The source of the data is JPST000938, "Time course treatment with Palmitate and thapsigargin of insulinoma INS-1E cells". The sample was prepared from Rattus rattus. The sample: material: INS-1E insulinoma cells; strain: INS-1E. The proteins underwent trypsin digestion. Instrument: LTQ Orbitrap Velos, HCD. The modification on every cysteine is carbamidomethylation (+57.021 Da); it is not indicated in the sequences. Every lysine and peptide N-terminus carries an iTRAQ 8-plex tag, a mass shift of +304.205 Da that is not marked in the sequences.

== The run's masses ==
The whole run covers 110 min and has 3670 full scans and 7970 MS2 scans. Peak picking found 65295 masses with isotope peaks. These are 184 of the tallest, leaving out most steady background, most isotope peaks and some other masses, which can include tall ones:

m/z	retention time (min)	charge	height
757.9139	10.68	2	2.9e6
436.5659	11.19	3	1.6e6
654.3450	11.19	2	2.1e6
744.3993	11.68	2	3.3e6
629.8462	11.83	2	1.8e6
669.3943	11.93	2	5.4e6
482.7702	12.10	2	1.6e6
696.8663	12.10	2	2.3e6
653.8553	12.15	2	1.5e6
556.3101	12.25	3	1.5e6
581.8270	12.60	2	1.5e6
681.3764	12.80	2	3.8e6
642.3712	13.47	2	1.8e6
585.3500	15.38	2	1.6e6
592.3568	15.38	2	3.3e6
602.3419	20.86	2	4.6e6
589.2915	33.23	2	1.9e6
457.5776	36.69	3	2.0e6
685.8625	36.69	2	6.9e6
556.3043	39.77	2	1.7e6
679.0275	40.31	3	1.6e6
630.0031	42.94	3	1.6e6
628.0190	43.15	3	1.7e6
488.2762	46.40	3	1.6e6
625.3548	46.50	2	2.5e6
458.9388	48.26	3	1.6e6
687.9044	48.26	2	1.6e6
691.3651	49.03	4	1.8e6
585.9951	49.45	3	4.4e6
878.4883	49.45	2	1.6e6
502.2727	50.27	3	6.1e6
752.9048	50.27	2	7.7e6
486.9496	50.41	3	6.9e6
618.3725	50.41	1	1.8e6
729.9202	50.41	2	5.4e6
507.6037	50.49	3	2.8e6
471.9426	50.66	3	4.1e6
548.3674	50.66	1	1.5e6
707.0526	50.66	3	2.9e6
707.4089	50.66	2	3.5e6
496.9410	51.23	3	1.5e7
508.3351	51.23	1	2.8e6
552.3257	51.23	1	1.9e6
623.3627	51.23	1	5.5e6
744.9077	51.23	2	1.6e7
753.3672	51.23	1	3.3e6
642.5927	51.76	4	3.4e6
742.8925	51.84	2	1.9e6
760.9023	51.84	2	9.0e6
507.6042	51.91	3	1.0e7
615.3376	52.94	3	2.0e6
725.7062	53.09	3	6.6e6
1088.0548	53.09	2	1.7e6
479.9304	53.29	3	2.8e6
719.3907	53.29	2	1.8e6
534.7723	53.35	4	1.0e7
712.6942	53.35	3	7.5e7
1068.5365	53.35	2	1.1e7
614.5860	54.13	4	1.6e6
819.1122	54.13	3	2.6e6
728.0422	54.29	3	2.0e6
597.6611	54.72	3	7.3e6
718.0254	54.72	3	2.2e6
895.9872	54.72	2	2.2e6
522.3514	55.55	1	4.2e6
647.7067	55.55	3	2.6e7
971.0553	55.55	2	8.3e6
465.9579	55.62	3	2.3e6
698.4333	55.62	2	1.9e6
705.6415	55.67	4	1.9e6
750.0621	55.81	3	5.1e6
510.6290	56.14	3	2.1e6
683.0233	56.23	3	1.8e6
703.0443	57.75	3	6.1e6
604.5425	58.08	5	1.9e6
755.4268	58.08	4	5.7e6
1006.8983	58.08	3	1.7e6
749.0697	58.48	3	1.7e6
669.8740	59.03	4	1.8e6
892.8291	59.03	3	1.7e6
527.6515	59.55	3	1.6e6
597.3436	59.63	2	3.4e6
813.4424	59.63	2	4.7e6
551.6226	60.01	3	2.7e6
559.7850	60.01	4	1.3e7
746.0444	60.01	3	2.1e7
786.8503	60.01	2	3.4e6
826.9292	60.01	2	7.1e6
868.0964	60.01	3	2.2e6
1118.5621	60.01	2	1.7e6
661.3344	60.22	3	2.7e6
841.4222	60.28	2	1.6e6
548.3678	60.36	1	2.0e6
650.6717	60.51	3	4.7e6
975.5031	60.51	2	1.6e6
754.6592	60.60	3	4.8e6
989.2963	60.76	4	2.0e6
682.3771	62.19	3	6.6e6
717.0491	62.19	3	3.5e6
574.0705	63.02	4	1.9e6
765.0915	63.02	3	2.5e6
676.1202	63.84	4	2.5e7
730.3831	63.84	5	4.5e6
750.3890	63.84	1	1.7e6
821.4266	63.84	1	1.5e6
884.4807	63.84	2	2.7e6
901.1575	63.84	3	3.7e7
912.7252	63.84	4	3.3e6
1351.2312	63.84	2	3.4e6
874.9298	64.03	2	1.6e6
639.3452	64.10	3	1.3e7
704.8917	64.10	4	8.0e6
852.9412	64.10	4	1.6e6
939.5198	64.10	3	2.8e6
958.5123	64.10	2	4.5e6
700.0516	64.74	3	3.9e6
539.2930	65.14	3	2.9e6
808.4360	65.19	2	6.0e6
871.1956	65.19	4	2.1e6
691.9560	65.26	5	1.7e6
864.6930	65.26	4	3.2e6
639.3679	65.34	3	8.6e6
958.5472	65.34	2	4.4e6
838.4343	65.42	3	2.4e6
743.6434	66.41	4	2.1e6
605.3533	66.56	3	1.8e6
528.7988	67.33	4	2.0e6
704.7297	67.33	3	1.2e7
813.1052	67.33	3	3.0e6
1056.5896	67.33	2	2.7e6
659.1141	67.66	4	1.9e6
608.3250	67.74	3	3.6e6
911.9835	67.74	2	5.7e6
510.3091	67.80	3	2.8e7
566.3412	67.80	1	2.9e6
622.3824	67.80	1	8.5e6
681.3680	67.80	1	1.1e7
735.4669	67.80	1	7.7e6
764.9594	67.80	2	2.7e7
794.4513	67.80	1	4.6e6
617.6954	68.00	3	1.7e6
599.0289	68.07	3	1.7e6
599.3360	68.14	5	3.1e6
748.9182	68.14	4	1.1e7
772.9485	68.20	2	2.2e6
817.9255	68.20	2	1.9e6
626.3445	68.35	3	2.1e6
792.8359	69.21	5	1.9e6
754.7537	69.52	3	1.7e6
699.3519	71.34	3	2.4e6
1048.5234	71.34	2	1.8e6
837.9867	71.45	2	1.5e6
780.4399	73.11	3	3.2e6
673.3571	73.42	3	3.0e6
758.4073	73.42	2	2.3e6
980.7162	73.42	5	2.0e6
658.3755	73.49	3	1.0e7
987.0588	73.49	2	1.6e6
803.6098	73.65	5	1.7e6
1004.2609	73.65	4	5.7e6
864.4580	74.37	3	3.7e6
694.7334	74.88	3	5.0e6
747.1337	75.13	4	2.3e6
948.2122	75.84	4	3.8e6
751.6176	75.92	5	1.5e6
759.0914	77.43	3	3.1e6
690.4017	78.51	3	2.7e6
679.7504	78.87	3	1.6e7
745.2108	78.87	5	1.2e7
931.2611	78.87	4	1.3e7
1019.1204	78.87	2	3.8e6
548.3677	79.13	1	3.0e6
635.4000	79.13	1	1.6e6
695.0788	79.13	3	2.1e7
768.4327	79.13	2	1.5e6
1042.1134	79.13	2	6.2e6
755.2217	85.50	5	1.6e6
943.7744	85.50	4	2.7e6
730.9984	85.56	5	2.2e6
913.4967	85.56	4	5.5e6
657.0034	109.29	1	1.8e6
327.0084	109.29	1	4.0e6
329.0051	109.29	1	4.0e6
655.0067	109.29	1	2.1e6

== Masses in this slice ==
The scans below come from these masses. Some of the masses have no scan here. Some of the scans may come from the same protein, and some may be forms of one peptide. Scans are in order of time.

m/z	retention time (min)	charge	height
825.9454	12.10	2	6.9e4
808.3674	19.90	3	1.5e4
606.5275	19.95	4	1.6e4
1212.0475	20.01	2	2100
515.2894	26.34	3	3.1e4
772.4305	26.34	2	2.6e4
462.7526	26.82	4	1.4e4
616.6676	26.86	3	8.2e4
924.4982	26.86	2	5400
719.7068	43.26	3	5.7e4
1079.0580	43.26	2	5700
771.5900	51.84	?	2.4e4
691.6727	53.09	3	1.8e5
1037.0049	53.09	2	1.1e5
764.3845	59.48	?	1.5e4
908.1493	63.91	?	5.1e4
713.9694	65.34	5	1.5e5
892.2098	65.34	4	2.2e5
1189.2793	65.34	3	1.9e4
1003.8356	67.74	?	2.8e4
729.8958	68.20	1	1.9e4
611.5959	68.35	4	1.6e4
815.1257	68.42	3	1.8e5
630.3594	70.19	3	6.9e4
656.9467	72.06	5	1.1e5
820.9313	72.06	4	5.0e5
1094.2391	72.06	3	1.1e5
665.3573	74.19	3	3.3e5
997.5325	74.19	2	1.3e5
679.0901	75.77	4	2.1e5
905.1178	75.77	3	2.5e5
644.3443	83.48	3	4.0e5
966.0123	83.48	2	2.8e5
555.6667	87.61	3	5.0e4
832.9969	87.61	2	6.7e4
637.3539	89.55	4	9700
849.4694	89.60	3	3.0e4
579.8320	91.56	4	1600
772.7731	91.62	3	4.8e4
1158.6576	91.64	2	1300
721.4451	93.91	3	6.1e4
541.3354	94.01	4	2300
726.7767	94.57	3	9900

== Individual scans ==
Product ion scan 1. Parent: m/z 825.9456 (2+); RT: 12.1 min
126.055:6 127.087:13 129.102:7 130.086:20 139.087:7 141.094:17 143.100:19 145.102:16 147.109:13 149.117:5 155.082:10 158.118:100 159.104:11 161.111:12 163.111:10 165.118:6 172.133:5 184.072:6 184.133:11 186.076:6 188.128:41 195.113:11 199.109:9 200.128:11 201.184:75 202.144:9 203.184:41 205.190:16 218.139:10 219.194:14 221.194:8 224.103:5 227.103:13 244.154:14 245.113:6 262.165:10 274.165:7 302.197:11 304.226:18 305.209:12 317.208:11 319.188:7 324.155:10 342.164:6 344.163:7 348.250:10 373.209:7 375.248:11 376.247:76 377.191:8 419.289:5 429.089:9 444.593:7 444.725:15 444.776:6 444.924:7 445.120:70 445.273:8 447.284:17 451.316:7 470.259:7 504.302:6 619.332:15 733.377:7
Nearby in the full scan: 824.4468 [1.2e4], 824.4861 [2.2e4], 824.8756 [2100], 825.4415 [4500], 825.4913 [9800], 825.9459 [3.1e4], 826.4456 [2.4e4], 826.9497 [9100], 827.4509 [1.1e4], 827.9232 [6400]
Matched peaks: tag ion = 305.209, a1 = 348.250, b1 = 376.247, a2 = 419.289, b2 = 447.284, y1 = 451.316, b3 = 504.302, b4 = 619.332, b6 = 733.377
Possible peptides:
1. AAGDGGSGPPEK [0.90]

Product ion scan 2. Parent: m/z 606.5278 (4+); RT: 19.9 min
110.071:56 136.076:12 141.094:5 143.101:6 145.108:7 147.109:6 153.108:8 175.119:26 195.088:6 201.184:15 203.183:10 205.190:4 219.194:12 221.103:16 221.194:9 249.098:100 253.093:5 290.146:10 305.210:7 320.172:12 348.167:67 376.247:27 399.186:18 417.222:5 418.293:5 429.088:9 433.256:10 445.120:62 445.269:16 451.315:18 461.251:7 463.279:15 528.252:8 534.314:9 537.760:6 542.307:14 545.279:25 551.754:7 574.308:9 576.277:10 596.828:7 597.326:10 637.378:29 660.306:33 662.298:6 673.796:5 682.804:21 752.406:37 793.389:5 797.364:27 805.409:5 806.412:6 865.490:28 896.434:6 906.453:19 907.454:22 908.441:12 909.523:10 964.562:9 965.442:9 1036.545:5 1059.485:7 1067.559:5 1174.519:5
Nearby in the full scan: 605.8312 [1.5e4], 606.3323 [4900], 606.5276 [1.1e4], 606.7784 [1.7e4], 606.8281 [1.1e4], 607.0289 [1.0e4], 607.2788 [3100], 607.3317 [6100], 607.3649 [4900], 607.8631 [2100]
Matched peaks: imm. H = 110.071, imm. Y = 136.076, y1 = 175.119, tag ion = 305.210, b1 = 376.247, y6^2+ = 399.186, y3 = 417.222, b2-H2O = 445.269, b2 = 463.279, y4-NH3 = 528.252, b3 = 534.314, y4 = 545.279, b9^2+ = 551.754, y5 = 660.306, b11-H2O^2+ = 673.796, b11^2+ = 682.804, b6 = 793.389, y6 = 797.364, y7 = 896.434, b7 = 908.441, b8 = 965.442, y8 = 1059.485, y9 = 1174.519
Possible peptides:
1. ASASGDDGHFDYVHDQNQR [0.99]

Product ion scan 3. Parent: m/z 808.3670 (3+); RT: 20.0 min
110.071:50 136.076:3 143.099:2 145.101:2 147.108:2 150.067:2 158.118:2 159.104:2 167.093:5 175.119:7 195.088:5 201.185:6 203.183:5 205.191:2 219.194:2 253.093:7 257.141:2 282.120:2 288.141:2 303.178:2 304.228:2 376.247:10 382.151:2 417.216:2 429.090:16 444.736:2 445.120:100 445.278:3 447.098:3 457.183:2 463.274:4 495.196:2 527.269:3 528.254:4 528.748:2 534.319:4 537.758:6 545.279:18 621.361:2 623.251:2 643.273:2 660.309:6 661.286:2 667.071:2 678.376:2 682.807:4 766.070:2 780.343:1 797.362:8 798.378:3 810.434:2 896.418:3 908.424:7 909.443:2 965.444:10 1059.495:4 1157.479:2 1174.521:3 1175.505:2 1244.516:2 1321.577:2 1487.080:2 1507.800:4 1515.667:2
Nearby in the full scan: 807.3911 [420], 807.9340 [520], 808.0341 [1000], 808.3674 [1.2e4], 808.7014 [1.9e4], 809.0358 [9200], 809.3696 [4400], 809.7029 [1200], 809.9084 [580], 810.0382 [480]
The same neutral mass as scan 2, in a different charge state and at about the same time. Recurring here: scan 2's y1, y3, y4, y5, y6, y7, y8 and y9.
Matched peaks: imm. H = 110.071, imm. Y = 136.076, GH-CO internal = 167.093, y1 = 175.119, GH internal = 195.088, HD internal = 253.093, y2 = 303.178, b1 = 376.247, y3 = 417.216, b2-H2O = 445.278, DGHF internal = 457.183, b2 = 463.274, HDQN internal = 495.196, y4-H2O = 527.269, y4-NH3 = 528.254, b3 = 534.319, y4 = 545.279, b4 = 621.361, y5-NH3 = 643.273, y5 = 660.309, y10^2+ = 661.286, b5 = 678.376, b11^2+ = 682.807, y6-NH3 = 780.343, y6 = 797.362, y6 iso1 = 798.378, y7 = 896.418, b7 = 908.424, b8 = 965.444, y8 = 1059.495, y9-NH3 = 1157.479, y9 = 1174.521, y9 iso1 = 1175.505, y10 = 1321.577, y12 = 1515.667
Possible peptides:
1. ASASGDDGHFDYVHDQNQR [0.99]

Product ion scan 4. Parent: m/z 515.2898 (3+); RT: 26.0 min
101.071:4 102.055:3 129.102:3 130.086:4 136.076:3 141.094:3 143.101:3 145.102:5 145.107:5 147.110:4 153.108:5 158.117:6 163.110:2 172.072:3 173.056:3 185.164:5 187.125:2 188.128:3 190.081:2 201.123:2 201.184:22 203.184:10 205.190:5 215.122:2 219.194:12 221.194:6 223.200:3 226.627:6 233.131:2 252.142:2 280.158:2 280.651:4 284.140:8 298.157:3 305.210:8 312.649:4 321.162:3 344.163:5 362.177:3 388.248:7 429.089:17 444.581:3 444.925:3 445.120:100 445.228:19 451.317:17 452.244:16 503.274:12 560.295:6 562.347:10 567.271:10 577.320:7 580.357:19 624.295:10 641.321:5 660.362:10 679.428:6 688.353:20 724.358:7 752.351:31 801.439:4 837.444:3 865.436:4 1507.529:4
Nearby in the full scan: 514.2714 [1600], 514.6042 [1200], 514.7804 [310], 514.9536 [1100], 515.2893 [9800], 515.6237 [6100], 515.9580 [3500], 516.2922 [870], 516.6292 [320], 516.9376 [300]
Matched peaks: imm. Q = 101.071, imm. E = 102.055, tag ion = 305.210, y4-NH3^2+ = 388.248, y1 = 451.317, b1 = 452.244, b2-CH4SO = 503.274, b3-CH4SO = 560.295, y2-H2O = 562.347, b2 = 567.271, y2 = 580.357, b3 = 624.295, y3 = 679.428, b4-CH4SO = 688.353, a4 = 724.358, b4 = 752.351, b5-CH4SO = 801.439, a5 = 837.444, b5 = 865.436
Possible peptides:
1. M(+15.99)DGQLVEK [0.99]

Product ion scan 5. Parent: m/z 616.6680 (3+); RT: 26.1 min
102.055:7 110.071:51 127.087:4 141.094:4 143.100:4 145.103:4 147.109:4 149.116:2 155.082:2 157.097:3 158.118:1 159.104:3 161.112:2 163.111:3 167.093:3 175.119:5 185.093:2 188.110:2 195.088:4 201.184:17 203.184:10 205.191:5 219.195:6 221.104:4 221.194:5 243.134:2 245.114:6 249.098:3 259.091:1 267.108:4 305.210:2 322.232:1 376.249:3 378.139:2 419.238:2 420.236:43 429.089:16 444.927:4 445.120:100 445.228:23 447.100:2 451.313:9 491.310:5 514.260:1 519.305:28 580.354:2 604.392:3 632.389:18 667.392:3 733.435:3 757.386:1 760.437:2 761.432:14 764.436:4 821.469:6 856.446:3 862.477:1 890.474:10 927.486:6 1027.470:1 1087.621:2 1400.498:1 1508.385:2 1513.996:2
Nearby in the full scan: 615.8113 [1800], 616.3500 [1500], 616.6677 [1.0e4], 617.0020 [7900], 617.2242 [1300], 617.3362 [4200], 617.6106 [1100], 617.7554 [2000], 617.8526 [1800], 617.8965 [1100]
Matched peaks: imm. E = 102.055, imm. H = 110.071, tag ion = 305.210, b1 = 420.236, y1 = 451.313, a2 = 491.310, b6^2+ = 514.260, b2 = 519.305, y2 = 580.354, a3 = 604.392, b3 = 632.389, y3 = 667.392, a4 = 733.435, b4 = 761.432, y4 = 764.436, y5 = 821.469, a5 = 862.477, b5 = 890.474
Possible peptides:
1. DVIEEHGPSEK [0.99]

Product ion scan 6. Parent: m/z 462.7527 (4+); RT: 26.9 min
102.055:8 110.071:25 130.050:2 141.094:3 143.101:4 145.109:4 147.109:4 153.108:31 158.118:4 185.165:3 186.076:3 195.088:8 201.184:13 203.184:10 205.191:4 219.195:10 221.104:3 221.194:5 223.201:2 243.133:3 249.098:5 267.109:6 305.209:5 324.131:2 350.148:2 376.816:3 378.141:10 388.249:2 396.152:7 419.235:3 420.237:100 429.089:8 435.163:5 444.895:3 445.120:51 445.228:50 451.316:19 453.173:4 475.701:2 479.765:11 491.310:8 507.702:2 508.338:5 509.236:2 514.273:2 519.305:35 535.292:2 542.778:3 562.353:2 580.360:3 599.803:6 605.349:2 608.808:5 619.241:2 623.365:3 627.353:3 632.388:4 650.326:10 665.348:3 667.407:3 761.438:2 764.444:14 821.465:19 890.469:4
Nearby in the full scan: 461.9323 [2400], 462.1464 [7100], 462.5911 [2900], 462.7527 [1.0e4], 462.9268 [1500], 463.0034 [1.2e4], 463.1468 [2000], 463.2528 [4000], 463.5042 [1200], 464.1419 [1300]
The same neutral mass as scan 5, in a different charge state. Shared peaks include scan 5's b2, b3, b4, b5, y1, y2, y4 and y5.
Matched peaks: imm. E = 102.055, imm. H = 110.071, HG internal = 195.088, IE internal = 243.133, EH-H2O internal = 249.098, EH internal = 267.109, tag ion = 305.209, EHG internal = 324.131, EEH-H2O internal = 378.141, EEH internal = 396.152, b1 = 420.237, y1 = 451.316, EEHG internal = 453.173, y6^2+ = 479.765, a2 = 491.310, IEEH internal = 509.236, b6^2+ = 514.273, b2 = 519.305, b7^2+ = 542.778, y2-H2O = 562.353, y2 = 580.360, y8-H2O^2+ = 599.803, y8^2+ = 608.808, b3 = 632.388, y9^2+ = 665.348, b4 = 761.438, y4 = 764.444, y5 = 821.465, b5 = 890.469
Possible peptides:
1. DVIEEHGPSEK [0.99]

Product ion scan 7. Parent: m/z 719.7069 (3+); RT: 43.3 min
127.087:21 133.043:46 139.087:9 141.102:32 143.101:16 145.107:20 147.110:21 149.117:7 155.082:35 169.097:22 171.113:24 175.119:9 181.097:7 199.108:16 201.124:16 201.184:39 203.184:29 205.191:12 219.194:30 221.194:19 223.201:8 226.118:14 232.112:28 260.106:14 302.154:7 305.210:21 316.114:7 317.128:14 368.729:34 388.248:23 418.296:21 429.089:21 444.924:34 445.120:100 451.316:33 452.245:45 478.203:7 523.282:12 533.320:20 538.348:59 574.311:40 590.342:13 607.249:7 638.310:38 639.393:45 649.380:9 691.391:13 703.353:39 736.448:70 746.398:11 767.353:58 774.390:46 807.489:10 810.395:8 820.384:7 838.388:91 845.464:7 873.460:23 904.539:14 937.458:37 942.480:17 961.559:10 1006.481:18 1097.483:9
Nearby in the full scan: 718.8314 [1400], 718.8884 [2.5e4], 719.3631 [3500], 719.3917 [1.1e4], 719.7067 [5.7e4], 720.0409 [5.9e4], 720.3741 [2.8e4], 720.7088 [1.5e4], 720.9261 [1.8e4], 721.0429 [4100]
Matched peaks: imm. C(cam) = 133.043, GPA internal = 226.118, tag ion = 305.210, ADE internal = 316.114, CVG internal = 317.128, y4^2+ = 368.729, y1 = 451.316, b1 = 452.245, b2 = 523.282, y2 = 538.348, b3-CH4SO = 574.311, b3 = 638.310, y3 = 639.393, b4-CH4SO = 703.353, y4 = 736.448, b4 = 767.353, b5-CH4SO = 774.390, y5 = 807.489, a5 = 810.395, b5-H2O = 820.384, b5 = 838.388, b6-CH4SO = 873.460, y6 = 904.539, b6 = 937.458, y7 = 961.559, b7 = 1097.483
Possible peptides:
1. M(+15.99)ADEAVCVGPAPTSK [0.99]

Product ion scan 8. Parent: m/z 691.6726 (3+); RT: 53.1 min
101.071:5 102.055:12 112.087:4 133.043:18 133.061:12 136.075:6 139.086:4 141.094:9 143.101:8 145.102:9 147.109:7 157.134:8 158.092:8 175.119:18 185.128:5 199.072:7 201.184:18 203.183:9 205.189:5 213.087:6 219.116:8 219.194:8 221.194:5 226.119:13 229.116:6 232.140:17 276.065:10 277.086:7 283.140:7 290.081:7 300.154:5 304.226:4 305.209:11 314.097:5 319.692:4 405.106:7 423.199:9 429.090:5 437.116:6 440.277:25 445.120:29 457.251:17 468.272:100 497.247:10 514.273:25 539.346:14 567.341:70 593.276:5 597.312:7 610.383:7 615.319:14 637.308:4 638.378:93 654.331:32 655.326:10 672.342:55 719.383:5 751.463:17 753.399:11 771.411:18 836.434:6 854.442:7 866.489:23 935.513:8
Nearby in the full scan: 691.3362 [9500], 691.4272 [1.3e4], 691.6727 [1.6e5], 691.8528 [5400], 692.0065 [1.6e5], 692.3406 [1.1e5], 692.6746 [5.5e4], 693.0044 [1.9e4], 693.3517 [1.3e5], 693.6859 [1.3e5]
Matched peaks: imm. Q = 101.071, imm. E = 102.055, imm. R-NH3 = 112.087, imm. C(cam) = 133.043, imm. Y = 136.075, AI-CO internal = 157.134, y1-NH3 = 158.092, y1 = 175.119, AI internal = 185.128, PQ internal = 226.119, ID internal = 229.116, y2 = 232.140, DC internal = 276.065, EM(+15.99) internal = 277.086, GPQ internal = 283.140, CE internal = 290.081, AID internal = 300.154, tag ion = 305.209, DCE internal = 405.106, CEM(+15.99) internal = 437.116, a1 = 440.277, y4 = 457.251, b1 = 468.272, y5-NH3 = 497.247, y5 = 514.273, a2 = 539.346, b2 = 567.341, y6-H2O = 597.312, a3 = 610.383, y6 = 615.319, b3 = 638.378, y7-H2O = 654.331, y7-H2O iso1 = 655.326, y7 = 672.342, b4 = 751.463, y8-H2O = 753.399, y8 = 771.411, y9-CH4SO = 854.442, b5 = 866.489
Possible peptides:
1. YVAIDCEM(+15.99)VGTGPQGR [0.99]

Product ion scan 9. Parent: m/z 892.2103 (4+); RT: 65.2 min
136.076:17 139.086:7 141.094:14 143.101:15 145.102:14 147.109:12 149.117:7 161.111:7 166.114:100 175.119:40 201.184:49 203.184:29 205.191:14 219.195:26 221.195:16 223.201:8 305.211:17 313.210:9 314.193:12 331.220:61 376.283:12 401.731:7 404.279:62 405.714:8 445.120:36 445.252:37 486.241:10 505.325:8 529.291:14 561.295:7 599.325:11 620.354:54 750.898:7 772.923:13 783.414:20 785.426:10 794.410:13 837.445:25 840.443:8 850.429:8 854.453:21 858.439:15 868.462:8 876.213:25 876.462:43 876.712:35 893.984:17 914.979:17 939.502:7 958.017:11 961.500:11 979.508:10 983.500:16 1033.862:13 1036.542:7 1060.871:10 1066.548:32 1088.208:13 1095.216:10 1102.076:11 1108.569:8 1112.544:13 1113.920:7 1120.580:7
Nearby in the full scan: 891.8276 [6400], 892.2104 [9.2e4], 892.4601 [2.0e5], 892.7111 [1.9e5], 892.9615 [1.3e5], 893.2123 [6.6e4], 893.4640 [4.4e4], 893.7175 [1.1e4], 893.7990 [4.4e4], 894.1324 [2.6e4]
Matched peaks: imm. Y = 136.076, y2^2+ = 166.114, y1 = 175.119, tag ion = 305.211, y2-H2O = 313.210, y2-NH3 = 314.193, y2 = 331.220, a1 = 376.283, y7^2+ = 401.731, b1 = 404.279, y4-NH3 = 486.241, b2 = 505.325, y10-CH4SO^2+ = 529.291, y10^2+ = 561.295, y5-NH3 = 599.325, b3 = 620.354, b8^2+ = 772.923, b4 = 783.414, y7-NH3 = 785.426, b9^2+ = 837.445, b5 = 854.453, prec-CH4SO^4+ = 876.213, prec-CH4SO^4+ iso1 = 876.462, prec-CH4SO^4+ iso2 = 876.712, b10^2+ = 893.984, b11^2+ = 958.017, b6 = 983.500, b13-NH3^2+ = 1036.542, b14^2+ = 1102.076, b7 = 1112.544
Possible peptides:
1. VTDYAEEKEIQSSNLETAM(+15.99)SVIGDRR [0.99]

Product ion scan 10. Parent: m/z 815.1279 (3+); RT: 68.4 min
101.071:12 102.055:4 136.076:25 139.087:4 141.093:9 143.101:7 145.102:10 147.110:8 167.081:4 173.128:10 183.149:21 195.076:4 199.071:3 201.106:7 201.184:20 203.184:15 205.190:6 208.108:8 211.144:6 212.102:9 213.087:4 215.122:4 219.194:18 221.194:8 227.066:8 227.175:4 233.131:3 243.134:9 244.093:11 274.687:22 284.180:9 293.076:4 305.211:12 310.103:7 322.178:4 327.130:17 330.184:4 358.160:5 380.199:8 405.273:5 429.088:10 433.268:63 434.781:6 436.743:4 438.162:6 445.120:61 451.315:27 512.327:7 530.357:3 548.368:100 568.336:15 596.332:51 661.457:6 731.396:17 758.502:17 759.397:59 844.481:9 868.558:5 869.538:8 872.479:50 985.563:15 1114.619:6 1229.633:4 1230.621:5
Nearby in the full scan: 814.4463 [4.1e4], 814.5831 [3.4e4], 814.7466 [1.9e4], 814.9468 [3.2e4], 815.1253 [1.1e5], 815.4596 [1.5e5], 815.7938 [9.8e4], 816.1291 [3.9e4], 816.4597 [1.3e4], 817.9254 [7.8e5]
Matched peaks: imm. Q = 101.071, imm. E = 102.055, imm. Y = 136.076, PL-CO internal = 183.149, PL internal = 211.144, LL internal = 227.175, LE internal = 243.134, DQ internal = 244.093, y2^2+ = 274.687, tag ion = 305.211, YY internal = 327.130, LED internal = 358.160, a1 = 405.273, b1 = 433.268, y1 = 451.315, y2-H2O = 530.357, y2 = 548.368, a2 = 568.336, b2 = 596.332, y3 = 661.457, a3 = 731.396, y4 = 758.502, b3 = 759.397, a4 = 844.481, y5-NH3 = 869.538, b4 = 872.479, b5 = 985.563, b6 = 1114.619, b7 = 1229.633, b7 iso1 = 1230.621
Possible peptides:
1. QYYLLEDQTVQPLPK [0.99]

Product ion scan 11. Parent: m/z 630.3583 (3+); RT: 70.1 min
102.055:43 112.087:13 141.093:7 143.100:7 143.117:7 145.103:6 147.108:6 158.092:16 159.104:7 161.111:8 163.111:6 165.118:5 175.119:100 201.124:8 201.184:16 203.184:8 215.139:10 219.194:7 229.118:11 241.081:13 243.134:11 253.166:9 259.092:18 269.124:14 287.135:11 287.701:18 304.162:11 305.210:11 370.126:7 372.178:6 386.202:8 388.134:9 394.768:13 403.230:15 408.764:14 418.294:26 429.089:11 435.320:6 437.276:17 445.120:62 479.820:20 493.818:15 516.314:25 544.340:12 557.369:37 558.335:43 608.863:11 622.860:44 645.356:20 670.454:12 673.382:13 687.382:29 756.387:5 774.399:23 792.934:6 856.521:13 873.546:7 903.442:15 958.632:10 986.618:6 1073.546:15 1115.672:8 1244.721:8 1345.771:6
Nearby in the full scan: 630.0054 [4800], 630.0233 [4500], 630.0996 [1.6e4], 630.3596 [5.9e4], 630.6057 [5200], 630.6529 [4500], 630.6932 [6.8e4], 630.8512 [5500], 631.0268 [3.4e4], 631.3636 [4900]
Matched peaks: imm. E = 102.055, imm. R-NH3 = 112.087, y1-NH3 = 158.092, y1 = 175.119, VE-CO internal = 201.124, LE-CO internal = 215.139, VE internal = 229.118, EE-H2O internal = 241.081, LE internal = 243.134, EE internal = 259.092, y2-NH3 = 287.135, b2^2+ = 287.701, y2 = 304.162, tag ion = 305.210, EEE-H2O internal = 370.126, LEE internal = 372.178, y3-NH3 = 386.202, EEE internal = 388.134, y3 = 403.230, b4^2+ = 408.764, b1 = 418.294, b5^2+ = 437.276, b6^2+ = 493.818, y4 = 516.314, b2-NH3 = 557.369, b7^2+ = 558.335, b8^2+ = 622.860, y5 = 645.356, b3-NH3 = 670.454, b9^2+ = 687.382, y6-H2O = 756.387, y6 = 774.399, b5-NH3 = 856.521, b5 = 873.546, y7 = 903.442, y9 = 1073.546, b7 = 1115.672, b8 = 1244.721
Possible peptides:
1. LRLEGLEEEIVER [0.99]

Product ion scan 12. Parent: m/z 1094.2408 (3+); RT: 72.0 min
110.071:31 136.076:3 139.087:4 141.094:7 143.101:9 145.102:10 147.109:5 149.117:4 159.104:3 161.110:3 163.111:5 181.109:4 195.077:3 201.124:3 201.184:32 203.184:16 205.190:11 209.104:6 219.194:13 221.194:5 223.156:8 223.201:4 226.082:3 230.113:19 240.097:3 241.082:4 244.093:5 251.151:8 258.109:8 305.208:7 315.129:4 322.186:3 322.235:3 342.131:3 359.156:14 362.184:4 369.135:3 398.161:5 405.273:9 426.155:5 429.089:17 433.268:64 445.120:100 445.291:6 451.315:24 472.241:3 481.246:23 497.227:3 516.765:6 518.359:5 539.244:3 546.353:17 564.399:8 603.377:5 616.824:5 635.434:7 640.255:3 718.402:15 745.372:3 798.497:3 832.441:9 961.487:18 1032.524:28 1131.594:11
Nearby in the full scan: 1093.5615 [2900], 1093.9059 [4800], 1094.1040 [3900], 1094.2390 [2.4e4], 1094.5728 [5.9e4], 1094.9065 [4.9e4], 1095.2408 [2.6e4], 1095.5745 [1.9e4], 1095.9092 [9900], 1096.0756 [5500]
Matched peaks: imm. H = 110.071, imm. Y = 136.076, tag ion = 305.208, NEA internal = 315.129, AHL internal = 322.186, TQE internal = 359.156, CAH internal = 369.135, a1 = 405.273, GCAH internal = 426.155, b1 = 433.268, y1 = 451.315, TQEI internal = 472.241, a2 = 518.359, b2 = 546.353, y2 = 564.399, b3 = 603.377, y3 = 635.434, b4 = 718.402, y4 = 798.497, b5 = 832.441, b6 = 961.487, b7 = 1032.524, b8 = 1131.594
Possible peptides:
1. QLGDNEAVTQEIVGCAHLENYALK [0.99]

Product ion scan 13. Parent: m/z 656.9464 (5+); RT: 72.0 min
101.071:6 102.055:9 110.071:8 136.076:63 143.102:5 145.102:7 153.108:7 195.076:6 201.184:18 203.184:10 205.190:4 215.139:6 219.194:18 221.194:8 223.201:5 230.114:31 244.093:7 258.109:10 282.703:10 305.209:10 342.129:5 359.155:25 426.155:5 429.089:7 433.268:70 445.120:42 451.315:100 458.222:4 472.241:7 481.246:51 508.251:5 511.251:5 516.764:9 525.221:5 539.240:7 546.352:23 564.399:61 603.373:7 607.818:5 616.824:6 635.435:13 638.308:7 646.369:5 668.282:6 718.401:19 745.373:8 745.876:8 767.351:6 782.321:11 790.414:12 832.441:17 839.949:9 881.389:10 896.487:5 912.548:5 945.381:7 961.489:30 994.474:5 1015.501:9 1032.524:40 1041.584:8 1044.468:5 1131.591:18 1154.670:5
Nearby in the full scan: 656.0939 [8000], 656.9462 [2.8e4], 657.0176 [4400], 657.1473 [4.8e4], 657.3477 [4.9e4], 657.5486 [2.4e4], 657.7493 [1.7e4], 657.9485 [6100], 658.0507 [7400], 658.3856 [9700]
The same neutral mass as scan 12, in a different charge state and at about the same time. The peaks in common include scan 12's b4, b5, b6, b7, b8, y1, y2 and y3.
Matched peaks: imm. Q = 101.071, imm. E = 102.055, imm. H = 110.071, imm. Y = 136.076, TQ internal = 230.114, NE internal = 244.093, QE internal = 258.109, y2^2+ = 282.703, tag ion = 305.209, TQE internal = 359.155, GCAH internal = 426.155, b1 = 433.268, y1 = 451.315, VTQE internal = 458.222, TQEI internal = 472.241, b2 = 546.352, y2 = 564.399, b3 = 603.373, y3 = 635.435, y8^2+ = 646.369, b4 = 718.401, y11^2+ = 790.414, b5 = 832.441, y12^2+ = 839.949, y13^2+ = 896.487, y5 = 912.548, b6 = 961.489, b7-NH3 = 1015.501, b7 = 1032.524, y6 = 1041.584, b8 = 1131.591, y7 = 1154.670
Possible peptides:
1. QLGDNEAVTQEIVGCAHLENYALK [0.99]

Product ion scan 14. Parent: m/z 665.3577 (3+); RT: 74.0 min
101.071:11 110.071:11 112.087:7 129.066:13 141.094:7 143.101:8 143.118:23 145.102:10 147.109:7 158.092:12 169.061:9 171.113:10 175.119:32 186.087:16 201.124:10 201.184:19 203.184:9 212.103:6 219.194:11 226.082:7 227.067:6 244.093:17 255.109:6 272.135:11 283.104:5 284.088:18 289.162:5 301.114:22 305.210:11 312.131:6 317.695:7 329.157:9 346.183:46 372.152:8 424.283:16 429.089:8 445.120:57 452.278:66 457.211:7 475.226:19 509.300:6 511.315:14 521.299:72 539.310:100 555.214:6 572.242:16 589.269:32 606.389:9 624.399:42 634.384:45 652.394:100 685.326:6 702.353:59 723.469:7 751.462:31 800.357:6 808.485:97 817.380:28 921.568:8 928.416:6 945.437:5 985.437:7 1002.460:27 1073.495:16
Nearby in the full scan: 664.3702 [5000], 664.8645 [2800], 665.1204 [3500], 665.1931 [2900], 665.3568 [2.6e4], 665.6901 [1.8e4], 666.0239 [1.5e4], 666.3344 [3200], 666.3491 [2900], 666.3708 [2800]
Matched peaks: imm. Q = 101.071, imm. R-NH3 = 112.087, AG internal = 129.066, GI-CO internal = 143.118, y1-NH3 = 158.092, GI internal = 171.113, y1 = 175.119, GQ internal = 186.087, SL internal = 201.124, QD internal = 244.093, y2-NH3 = 272.135, y2 = 289.162, GQD internal = 301.114, tag ion = 305.210, y3-NH3 = 329.157, y3 = 346.183, AGQD internal = 372.152, a1 = 424.283, b1 = 452.278, y4-H2O = 457.211, y4 = 475.226, a2 = 511.315, b2-H2O = 521.299, b2 = 539.310, y5-NH3 = 572.242, y5 = 589.269, a3 = 624.399, b3-H2O = 634.384, b3 = 652.394, y6-NH3 = 685.326, y6 = 702.353, a4 = 723.469, b4 = 751.462, y7-NH3 = 800.357, b5 = 808.485, y7 = 817.380, b6 = 921.568, y8-NH3 = 928.416, y8 = 945.437, y9-NH3 = 985.437, y9 = 1002.460, y10 = 1073.495
Possible peptides:
1. FSLVGIAGQDLNEGNR [0.99]

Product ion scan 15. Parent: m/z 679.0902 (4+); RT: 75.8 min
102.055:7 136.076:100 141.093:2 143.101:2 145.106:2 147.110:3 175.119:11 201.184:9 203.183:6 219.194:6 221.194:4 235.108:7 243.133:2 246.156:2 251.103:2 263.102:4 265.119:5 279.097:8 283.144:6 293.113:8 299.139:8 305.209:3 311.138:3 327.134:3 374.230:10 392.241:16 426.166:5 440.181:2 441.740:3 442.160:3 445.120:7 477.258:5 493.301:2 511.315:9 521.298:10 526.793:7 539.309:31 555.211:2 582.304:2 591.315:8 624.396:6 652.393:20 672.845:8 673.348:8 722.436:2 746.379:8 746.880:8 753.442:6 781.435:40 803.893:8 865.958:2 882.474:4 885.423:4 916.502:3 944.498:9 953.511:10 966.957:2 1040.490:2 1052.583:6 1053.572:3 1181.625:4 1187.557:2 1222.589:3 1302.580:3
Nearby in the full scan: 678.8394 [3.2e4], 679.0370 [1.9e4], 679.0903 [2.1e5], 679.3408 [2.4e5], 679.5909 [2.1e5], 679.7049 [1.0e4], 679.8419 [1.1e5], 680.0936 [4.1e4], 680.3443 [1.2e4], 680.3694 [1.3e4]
Matched peaks: imm. E = 102.055, imm. Y = 136.076, y1 = 175.119, DF-CO internal = 235.108, LE internal = 243.133, YD-CO internal = 251.103, DF internal = 263.102, EY-CO internal = 265.119, YD internal = 279.097, FY-CO internal = 283.144, EY internal = 293.113, YY-CO internal = 299.139, tag ion = 305.209, FY internal = 311.138, YY internal = 327.134, b1 = 392.241, YDF internal = 426.166, FYE internal = 440.181, y4^2+ = 441.740, YYD internal = 442.160, y5^2+ = 477.258, a2 = 511.315, b2-H2O = 521.298, y6^2+ = 526.793, b2 = 539.309, DFYE internal = 555.211, y7-H2O^2+ = 582.304, y7^2+ = 591.315, a3 = 624.396, b3 = 652.393, y8^2+ = 672.845, y8^2+ iso1 = 673.348, y3 = 722.436, y9^2+ = 746.379, y9^2+ iso1 = 746.880, a4 = 753.442, b4 = 781.435, y10^2+ = 803.893, y4 = 882.474, y11^2+ = 885.423, a5 = 916.502, b5 = 944.498, y5 = 953.511, y12^2+ = 966.957, y6 = 1052.583, y6 iso1 = 1053.572, y7 = 1181.625, b7 = 1222.589
Possible peptides:
1. SFLEYYDFYEVACKDR [0.99]

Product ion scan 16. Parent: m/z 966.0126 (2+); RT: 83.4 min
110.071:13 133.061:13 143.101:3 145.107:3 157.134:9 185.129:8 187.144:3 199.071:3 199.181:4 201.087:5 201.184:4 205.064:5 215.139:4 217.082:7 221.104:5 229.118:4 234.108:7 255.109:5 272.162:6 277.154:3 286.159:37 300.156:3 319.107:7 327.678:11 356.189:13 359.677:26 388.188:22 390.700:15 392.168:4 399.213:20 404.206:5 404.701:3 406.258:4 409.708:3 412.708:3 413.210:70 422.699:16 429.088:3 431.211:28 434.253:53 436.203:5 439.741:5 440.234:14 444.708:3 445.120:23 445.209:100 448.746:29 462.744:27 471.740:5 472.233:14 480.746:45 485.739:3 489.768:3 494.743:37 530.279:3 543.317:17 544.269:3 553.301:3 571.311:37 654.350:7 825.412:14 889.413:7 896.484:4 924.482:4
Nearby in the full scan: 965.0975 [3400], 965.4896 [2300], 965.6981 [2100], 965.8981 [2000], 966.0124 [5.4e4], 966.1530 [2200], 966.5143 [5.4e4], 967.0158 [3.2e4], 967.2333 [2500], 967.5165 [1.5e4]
Matched peaks: imm. H = 110.071, y1 = 133.061, y2-NH3 = 217.082, y2 = 234.108, a1 = 406.258, b1 = 434.253, a2 = 543.317, b7^2+ = 544.269, b2-H2O = 553.301, b2 = 571.311, b3-CH4SO = 654.350, b5-CH4SO = 825.412, b5 = 889.413, b6-CH4SO = 924.482
Possible peptides:
1. EHM(+15.99)GNVVEALIALTN [0.90]

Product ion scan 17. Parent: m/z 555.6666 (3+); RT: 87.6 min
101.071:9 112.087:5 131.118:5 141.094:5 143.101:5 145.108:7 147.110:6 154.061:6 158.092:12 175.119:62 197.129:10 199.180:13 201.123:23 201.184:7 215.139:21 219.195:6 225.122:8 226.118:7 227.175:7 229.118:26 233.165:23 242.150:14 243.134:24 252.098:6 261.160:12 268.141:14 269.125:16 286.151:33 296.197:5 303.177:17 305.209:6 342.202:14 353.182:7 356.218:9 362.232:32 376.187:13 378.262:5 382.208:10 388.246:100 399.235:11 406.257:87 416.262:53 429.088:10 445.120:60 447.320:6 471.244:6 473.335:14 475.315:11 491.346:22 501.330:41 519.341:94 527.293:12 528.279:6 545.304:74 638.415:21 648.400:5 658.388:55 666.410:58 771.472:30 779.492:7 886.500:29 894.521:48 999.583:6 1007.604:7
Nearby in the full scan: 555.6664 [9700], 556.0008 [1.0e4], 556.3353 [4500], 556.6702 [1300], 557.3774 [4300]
Matched peaks: imm. Q = 101.071, imm. R-NH3 = 112.087, y1-NH3 = 158.092, y1 = 175.119, LI-CO internal = 199.180, LD-CO internal = 201.123, IE-CO internal = 215.139, IE-H2O internal = 225.122, LI internal = 227.175, LD internal = 229.118, IF-CO internal = 233.165, LQ internal = 242.150, IE internal = 243.134, IF internal = 261.160, y2-NH3 = 286.151, y2 = 303.177, tag ion = 305.209, LDL internal = 342.202, LIE internal = 356.218, FLD internal = 376.187, a1 = 378.262, y3-NH3 = 399.235, b1 = 406.257, y3 = 416.262, DLIE internal = 471.244, a2 = 491.346, b2-H2O = 501.330, b2 = 519.341, y4-H2O = 527.293, y4-NH3 = 528.279, y4 = 545.304, a3 = 638.415, b3-H2O = 648.400, y5 = 658.388, b3 = 666.410, y6 = 771.472, b4 = 779.492, y7 = 886.500, b5 = 894.521, y8 = 999.583, b6 = 1007.604
Possible peptides:
1. TIFLDLIELQR [0.99]

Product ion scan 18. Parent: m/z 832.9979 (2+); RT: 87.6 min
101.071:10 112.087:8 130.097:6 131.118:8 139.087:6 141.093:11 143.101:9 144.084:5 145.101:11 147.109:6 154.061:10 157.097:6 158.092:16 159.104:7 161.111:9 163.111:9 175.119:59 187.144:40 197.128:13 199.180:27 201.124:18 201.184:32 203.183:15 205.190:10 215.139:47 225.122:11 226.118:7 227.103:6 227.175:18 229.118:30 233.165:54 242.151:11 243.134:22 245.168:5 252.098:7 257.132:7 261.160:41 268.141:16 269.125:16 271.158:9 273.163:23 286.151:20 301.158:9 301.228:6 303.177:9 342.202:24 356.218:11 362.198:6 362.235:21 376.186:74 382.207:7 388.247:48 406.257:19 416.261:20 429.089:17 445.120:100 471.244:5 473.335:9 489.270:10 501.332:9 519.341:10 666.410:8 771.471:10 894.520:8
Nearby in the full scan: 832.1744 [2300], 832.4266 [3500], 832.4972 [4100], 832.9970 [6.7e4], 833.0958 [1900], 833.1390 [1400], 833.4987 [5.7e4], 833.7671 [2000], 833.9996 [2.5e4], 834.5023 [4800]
Same neutral mass as scan 17, at another charge and at about the same time. Shared peaks include scan 17's b1, b2, b3, b5, y1, y2, y3 and y6.
Matched peaks: imm. Q = 101.071, imm. R-NH3 = 112.087, y1-NH3 = 158.092, y1 = 175.119, y2-NH3 = 286.151, y2 = 303.177, b1 = 406.257, y3 = 416.261, b2-H2O = 501.332, b2 = 519.341, b3 = 666.410, y6 = 771.471, b5 = 894.520
Possible peptides:
1. TIFLDLIELQR [0.99]

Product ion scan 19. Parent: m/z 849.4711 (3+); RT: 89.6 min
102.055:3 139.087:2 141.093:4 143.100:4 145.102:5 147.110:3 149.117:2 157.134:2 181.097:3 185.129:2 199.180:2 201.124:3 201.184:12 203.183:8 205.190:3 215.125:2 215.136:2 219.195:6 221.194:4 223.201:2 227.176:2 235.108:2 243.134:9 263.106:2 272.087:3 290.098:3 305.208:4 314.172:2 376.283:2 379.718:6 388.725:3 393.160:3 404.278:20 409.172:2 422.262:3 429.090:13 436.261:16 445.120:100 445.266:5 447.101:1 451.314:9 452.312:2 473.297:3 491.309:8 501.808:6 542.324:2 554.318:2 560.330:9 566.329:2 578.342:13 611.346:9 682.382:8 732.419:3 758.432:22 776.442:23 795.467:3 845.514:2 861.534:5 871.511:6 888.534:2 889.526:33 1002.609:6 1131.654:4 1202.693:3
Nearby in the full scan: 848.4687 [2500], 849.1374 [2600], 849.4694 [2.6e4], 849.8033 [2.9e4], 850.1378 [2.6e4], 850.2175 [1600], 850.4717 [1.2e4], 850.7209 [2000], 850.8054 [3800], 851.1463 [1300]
Matched peaks: imm. E = 102.055, SSD-H2O internal = 272.087, SSD internal = 290.098, tag ion = 305.208, LEA internal = 314.172, a1 = 376.283, b1 = 404.278, y1 = 451.314, y1 iso1 = 452.312, b2-H2O = 473.297, b2 = 491.309, PTLLE internal = 554.318, b3-H2O = 560.330, b3 = 578.342, y2 = 611.346, y3 = 682.382, b5-H2O = 758.432, b5 = 776.442, y4 = 795.467, a6 = 861.534, b6-H2O = 871.511, b6 = 889.526, b7 = 1002.609, b8 = 1131.654, b9 = 1202.693
Possible peptides:
1. VSSPTLLEALSSDFLACK [0.99]

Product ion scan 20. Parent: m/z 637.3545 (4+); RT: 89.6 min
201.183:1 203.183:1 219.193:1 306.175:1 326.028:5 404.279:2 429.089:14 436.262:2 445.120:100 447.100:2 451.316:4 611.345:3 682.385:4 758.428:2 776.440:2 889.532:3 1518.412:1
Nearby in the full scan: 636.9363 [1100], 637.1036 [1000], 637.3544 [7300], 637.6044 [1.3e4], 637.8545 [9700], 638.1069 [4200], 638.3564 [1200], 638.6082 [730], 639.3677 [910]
Same neutral mass as scan 19, at another charge and at about the same time. Recurring here: that scan's b1, b5, b6, y1, y2 and y3.
Matched peaks: y2^2+ = 306.175, b1 = 404.279, y1 = 451.316, y2 = 611.345, y3 = 682.385, b5-H2O = 758.428, b5 = 776.440, b6 = 889.532
Possible peptides:
1. VSSPTLLEALSSDFLACK [0.90]

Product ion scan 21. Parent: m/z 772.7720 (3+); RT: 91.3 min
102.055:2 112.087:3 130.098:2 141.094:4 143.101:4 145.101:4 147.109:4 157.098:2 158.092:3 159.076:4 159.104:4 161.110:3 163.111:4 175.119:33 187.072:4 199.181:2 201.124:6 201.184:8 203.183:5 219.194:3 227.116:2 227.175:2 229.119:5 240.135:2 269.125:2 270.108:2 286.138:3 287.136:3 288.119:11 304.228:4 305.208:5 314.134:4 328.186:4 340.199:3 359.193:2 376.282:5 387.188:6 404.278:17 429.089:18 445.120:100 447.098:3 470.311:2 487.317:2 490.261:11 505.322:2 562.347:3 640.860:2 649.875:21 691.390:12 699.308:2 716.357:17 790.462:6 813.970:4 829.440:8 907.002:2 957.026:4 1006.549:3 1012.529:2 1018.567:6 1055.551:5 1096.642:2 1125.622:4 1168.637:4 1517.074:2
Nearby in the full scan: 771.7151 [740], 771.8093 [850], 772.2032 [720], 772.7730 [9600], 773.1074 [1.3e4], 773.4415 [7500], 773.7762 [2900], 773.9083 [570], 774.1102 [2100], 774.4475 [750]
Matched peaks: imm. E = 102.055, imm. R-NH3 = 112.087, y1-NH3 = 158.092, y1 = 175.119, TGE-H2O internal = 270.108, GEV internal = 286.138, y2-NH3 = 287.136, TGE internal = 288.119, tag ion = 305.208, PES internal = 314.134, VLD internal = 328.186, a1 = 376.282, TGEV internal = 387.188, b1 = 404.278, ILSR internal = 470.311, b2-H2O = 487.317, y4 = 490.261, b2 = 505.322, b3 = 562.347, y11-H2O^2+ = 640.860, y11^2+ = 649.875, b4 = 691.390, y6 = 716.357, b5 = 790.462, y7 = 829.440, y17^2+ = 957.026, b7 = 1018.567, y9-NH3 = 1055.551, y10-NH3 = 1168.637
Possible peptides:
1. VTGEVLDILSRLPESVER [0.99]

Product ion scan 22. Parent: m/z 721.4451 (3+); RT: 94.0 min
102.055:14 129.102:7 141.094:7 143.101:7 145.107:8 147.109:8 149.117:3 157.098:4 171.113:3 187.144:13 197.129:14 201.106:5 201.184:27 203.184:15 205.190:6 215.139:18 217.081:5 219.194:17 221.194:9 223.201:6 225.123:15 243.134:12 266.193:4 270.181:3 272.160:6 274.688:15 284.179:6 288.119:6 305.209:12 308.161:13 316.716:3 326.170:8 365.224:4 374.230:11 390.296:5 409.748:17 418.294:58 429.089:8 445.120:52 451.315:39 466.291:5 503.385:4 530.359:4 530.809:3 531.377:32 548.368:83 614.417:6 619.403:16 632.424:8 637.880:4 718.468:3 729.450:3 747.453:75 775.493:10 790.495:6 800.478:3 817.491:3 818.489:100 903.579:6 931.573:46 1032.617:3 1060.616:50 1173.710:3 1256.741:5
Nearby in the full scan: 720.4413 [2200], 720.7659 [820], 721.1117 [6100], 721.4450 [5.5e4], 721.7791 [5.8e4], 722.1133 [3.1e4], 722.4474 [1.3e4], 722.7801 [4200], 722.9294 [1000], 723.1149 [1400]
Matched peaks: imm. E = 102.055, GV-CO internal = 129.102, GV internal = 157.098, LG internal = 171.113, LT-CO internal = 187.144, LT-H2O internal = 197.129, LT internal = 215.139, TD internal = 217.081, LE-H2O internal = 225.123, LE internal = 243.134, LGV internal = 270.181, TLG internal = 272.160, y2^2+ = 274.688, TDA internal = 288.119, tag ion = 305.209, a1 = 390.296, b1 = 418.294, y1 = 451.315, a2 = 503.385, y2-H2O = 530.359, b2 = 531.377, y2 = 548.368, b3-H2O = 614.417, y3 = 619.403, b3 = 632.424, y4 = 718.468, b4 = 747.453, y5 = 775.493, a5 = 790.495, b5-H2O = 800.478, b5 = 818.489, a6 = 903.579, b6 = 931.573, a7 = 1032.617, b7 = 1060.616, b9-H2O = 1256.741
Possible peptides:
1. LLTDALELTLGVAPK [0.99]

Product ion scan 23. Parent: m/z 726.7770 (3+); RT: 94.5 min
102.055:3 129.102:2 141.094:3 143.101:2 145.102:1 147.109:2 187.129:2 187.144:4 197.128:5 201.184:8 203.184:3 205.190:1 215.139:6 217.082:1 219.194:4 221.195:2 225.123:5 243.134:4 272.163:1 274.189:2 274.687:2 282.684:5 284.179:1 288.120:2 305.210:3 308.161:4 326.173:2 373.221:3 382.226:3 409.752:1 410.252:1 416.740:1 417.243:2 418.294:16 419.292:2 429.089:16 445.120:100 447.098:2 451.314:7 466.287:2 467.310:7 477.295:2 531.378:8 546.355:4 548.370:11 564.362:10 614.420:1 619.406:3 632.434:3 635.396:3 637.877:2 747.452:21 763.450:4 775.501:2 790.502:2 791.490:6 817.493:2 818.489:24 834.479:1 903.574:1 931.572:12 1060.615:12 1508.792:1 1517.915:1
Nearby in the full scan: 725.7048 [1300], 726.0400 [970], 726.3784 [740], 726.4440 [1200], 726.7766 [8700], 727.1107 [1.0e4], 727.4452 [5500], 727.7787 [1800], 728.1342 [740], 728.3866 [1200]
Against scan 22, this peptide measures about 16.00 Da heavier. The peaks in common include that scan's b1, b2, b4, b5, b6, b7 and y1. Shifted by that mass, divided by the ion's charge: scan 22's y2 to 564.362, y2^2+ to 282.684, y3 to 635.396, y5 to 791.490.
Matched peaks: imm. E = 102.055, TLG internal = 272.163, y2^2+ = 282.684, TDA internal = 288.120, tag ion = 305.210, b1 = 418.294, b1 iso1 = 419.292, y1 = 451.314, b2 = 531.378, y2-H2O = 546.355, y2 = 564.362, b3-H2O = 614.420, y3 = 635.396, b4 = 747.452, a5 = 790.502, y5 = 791.490, b5 = 818.489, a6 = 903.574, b6 = 931.572, b7 = 1060.615
Possible peptides:
1. LLTDALELTLGVAP(+15.99)K [0.75]
2. none of these [0.25]

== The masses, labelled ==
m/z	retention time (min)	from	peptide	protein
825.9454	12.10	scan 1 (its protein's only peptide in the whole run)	AAGDGGSGPPEK	Rnf40 (rests on one peptide)
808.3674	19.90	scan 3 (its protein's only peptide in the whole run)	ASASGDDGHFDYVHDQNQR	Epb41l4b (rests on one peptide)
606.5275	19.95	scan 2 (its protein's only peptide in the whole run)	ASASGDDGHFDYVHDQNQR	Epb41l4b (rests on one peptide)
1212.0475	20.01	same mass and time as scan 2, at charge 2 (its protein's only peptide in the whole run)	ASASGDDGHFDYVHDQNQR	Epb41l4b (rests on one peptide)
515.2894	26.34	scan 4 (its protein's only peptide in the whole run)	M(+15.99)DGQLVEK	Minpp1 (or a close relative) (rests on one peptide)
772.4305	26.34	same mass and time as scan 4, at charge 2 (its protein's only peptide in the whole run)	M(+15.99)DGQLVEK	Minpp1 (or a close relative) (rests on one peptide)
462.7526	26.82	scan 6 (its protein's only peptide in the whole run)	DVIEEHGPSEK	RNA-binding protein FXR1 (A0ABK0LNT8) (rests on one peptide)
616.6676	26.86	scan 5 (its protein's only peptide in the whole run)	DVIEEHGPSEK	RNA-binding protein FXR1 (A0ABK0LNT8) (rests on one peptide)
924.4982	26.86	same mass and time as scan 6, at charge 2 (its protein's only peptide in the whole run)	DVIEEHGPSEK	RNA-binding protein FXR1 (A0ABK0LNT8) (rests on one peptide)
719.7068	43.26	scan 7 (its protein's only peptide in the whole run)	M(+15.99)ADEAVCVGPAPTSK	Pcca (rests on one peptide)
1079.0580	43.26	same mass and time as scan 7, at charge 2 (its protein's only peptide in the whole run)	M(+15.99)ADEAVCVGPAPTSK	Pcca (rests on one peptide)
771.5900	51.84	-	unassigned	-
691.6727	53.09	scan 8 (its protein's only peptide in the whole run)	YVAIDCEM(+15.99)VGTGPQGR	Aen (rests on one peptide)
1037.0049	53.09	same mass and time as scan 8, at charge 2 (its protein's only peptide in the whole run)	YVAIDCEM(+15.99)VGTGPQGR	Aen (rests on one peptide)
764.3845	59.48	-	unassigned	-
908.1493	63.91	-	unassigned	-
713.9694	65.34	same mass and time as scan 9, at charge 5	VTDYAEEKEIQSSNLETAM(+15.99)SVIGDRR	Hypk
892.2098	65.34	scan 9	VTDYAEEKEIQSSNLETAM(+15.99)SVIGDRR	Hypk
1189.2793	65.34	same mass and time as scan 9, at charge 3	VTDYAEEKEIQSSNLETAM(+15.99)SVIGDRR	Hypk
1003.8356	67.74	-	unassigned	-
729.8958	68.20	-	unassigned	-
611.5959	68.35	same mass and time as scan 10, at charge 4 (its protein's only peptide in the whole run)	QYYLLEDQTVQPLPK	Mcrs1 (rests on one peptide)
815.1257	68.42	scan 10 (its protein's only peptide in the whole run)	QYYLLEDQTVQPLPK	Mcrs1 (rests on one peptide)
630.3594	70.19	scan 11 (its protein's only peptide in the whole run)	LRLEGLEEEIVER	Cdc45 (rests on one peptide)
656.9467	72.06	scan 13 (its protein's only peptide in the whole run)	QLGDNEAVTQEIVGCAHLENYALK	Vta1 (rests on one peptide)
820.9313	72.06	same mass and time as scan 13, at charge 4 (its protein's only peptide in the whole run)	QLGDNEAVTQEIVGCAHLENYALK	Vta1 (rests on one peptide)
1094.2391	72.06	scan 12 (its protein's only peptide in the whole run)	QLGDNEAVTQEIVGCAHLENYALK	Vta1 (rests on one peptide)
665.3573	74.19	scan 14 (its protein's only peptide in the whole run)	FSLVGIAGQDLNEGNR	Lcp1 (rests on one peptide)
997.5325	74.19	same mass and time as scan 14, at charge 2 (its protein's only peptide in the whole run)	FSLVGIAGQDLNEGNR	Lcp1 (rests on one peptide)
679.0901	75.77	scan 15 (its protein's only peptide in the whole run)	SFLEYYDFYEVACKDR	Ube2z (rests on one peptide)
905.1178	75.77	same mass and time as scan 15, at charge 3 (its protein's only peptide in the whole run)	SFLEYYDFYEVACKDR	Ube2z (rests on one peptide)
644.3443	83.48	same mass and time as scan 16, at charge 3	EHM(+15.99)GNVVEALIALTN	Hypk
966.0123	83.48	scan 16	EHM(+15.99)GNVVEALIALTN	Hypk
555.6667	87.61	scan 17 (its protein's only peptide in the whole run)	TIFLDLIELQR	Acox3 (rests on one peptide)
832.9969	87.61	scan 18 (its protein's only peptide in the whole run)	TIFLDLIELQR	Acox3 (rests on one peptide)
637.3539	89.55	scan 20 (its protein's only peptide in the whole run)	VSSPTLLEALSSDFLACK	Trim56 (rests on one peptide)
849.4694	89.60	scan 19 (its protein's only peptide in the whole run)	VSSPTLLEALSSDFLACK	Trim56 (rests on one peptide)
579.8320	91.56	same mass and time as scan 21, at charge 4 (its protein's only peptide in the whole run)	VTGEVLDILSRLPESVER	Flot1 (rests on one peptide)
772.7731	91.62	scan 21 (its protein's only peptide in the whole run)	VTGEVLDILSRLPESVER	Flot1 (rests on one peptide)
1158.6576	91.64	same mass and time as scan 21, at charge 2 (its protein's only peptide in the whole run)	VTGEVLDILSRLPESVER	Flot1 (rests on one peptide)
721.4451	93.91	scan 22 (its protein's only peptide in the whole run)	LLTDALELTLGVAPK	Ric8a (rests on one peptide)
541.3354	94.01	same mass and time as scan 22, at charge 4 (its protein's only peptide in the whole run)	LLTDALELTLGVAPK	Ric8a (rests on one peptide)
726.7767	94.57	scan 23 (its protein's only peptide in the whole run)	LLTDALELTLGVAP(+15.99)K (uncertain)	Ric8a, if the peptide is right (rests on one peptide)

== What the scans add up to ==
- Scans 9 and 16: 2 peptides of Huntingtin interacting protein K (Hypk, A0ABK0LRE4, Rattus norvegicus). These scans cover residues 46-71 and 115-129 of its 129 residues.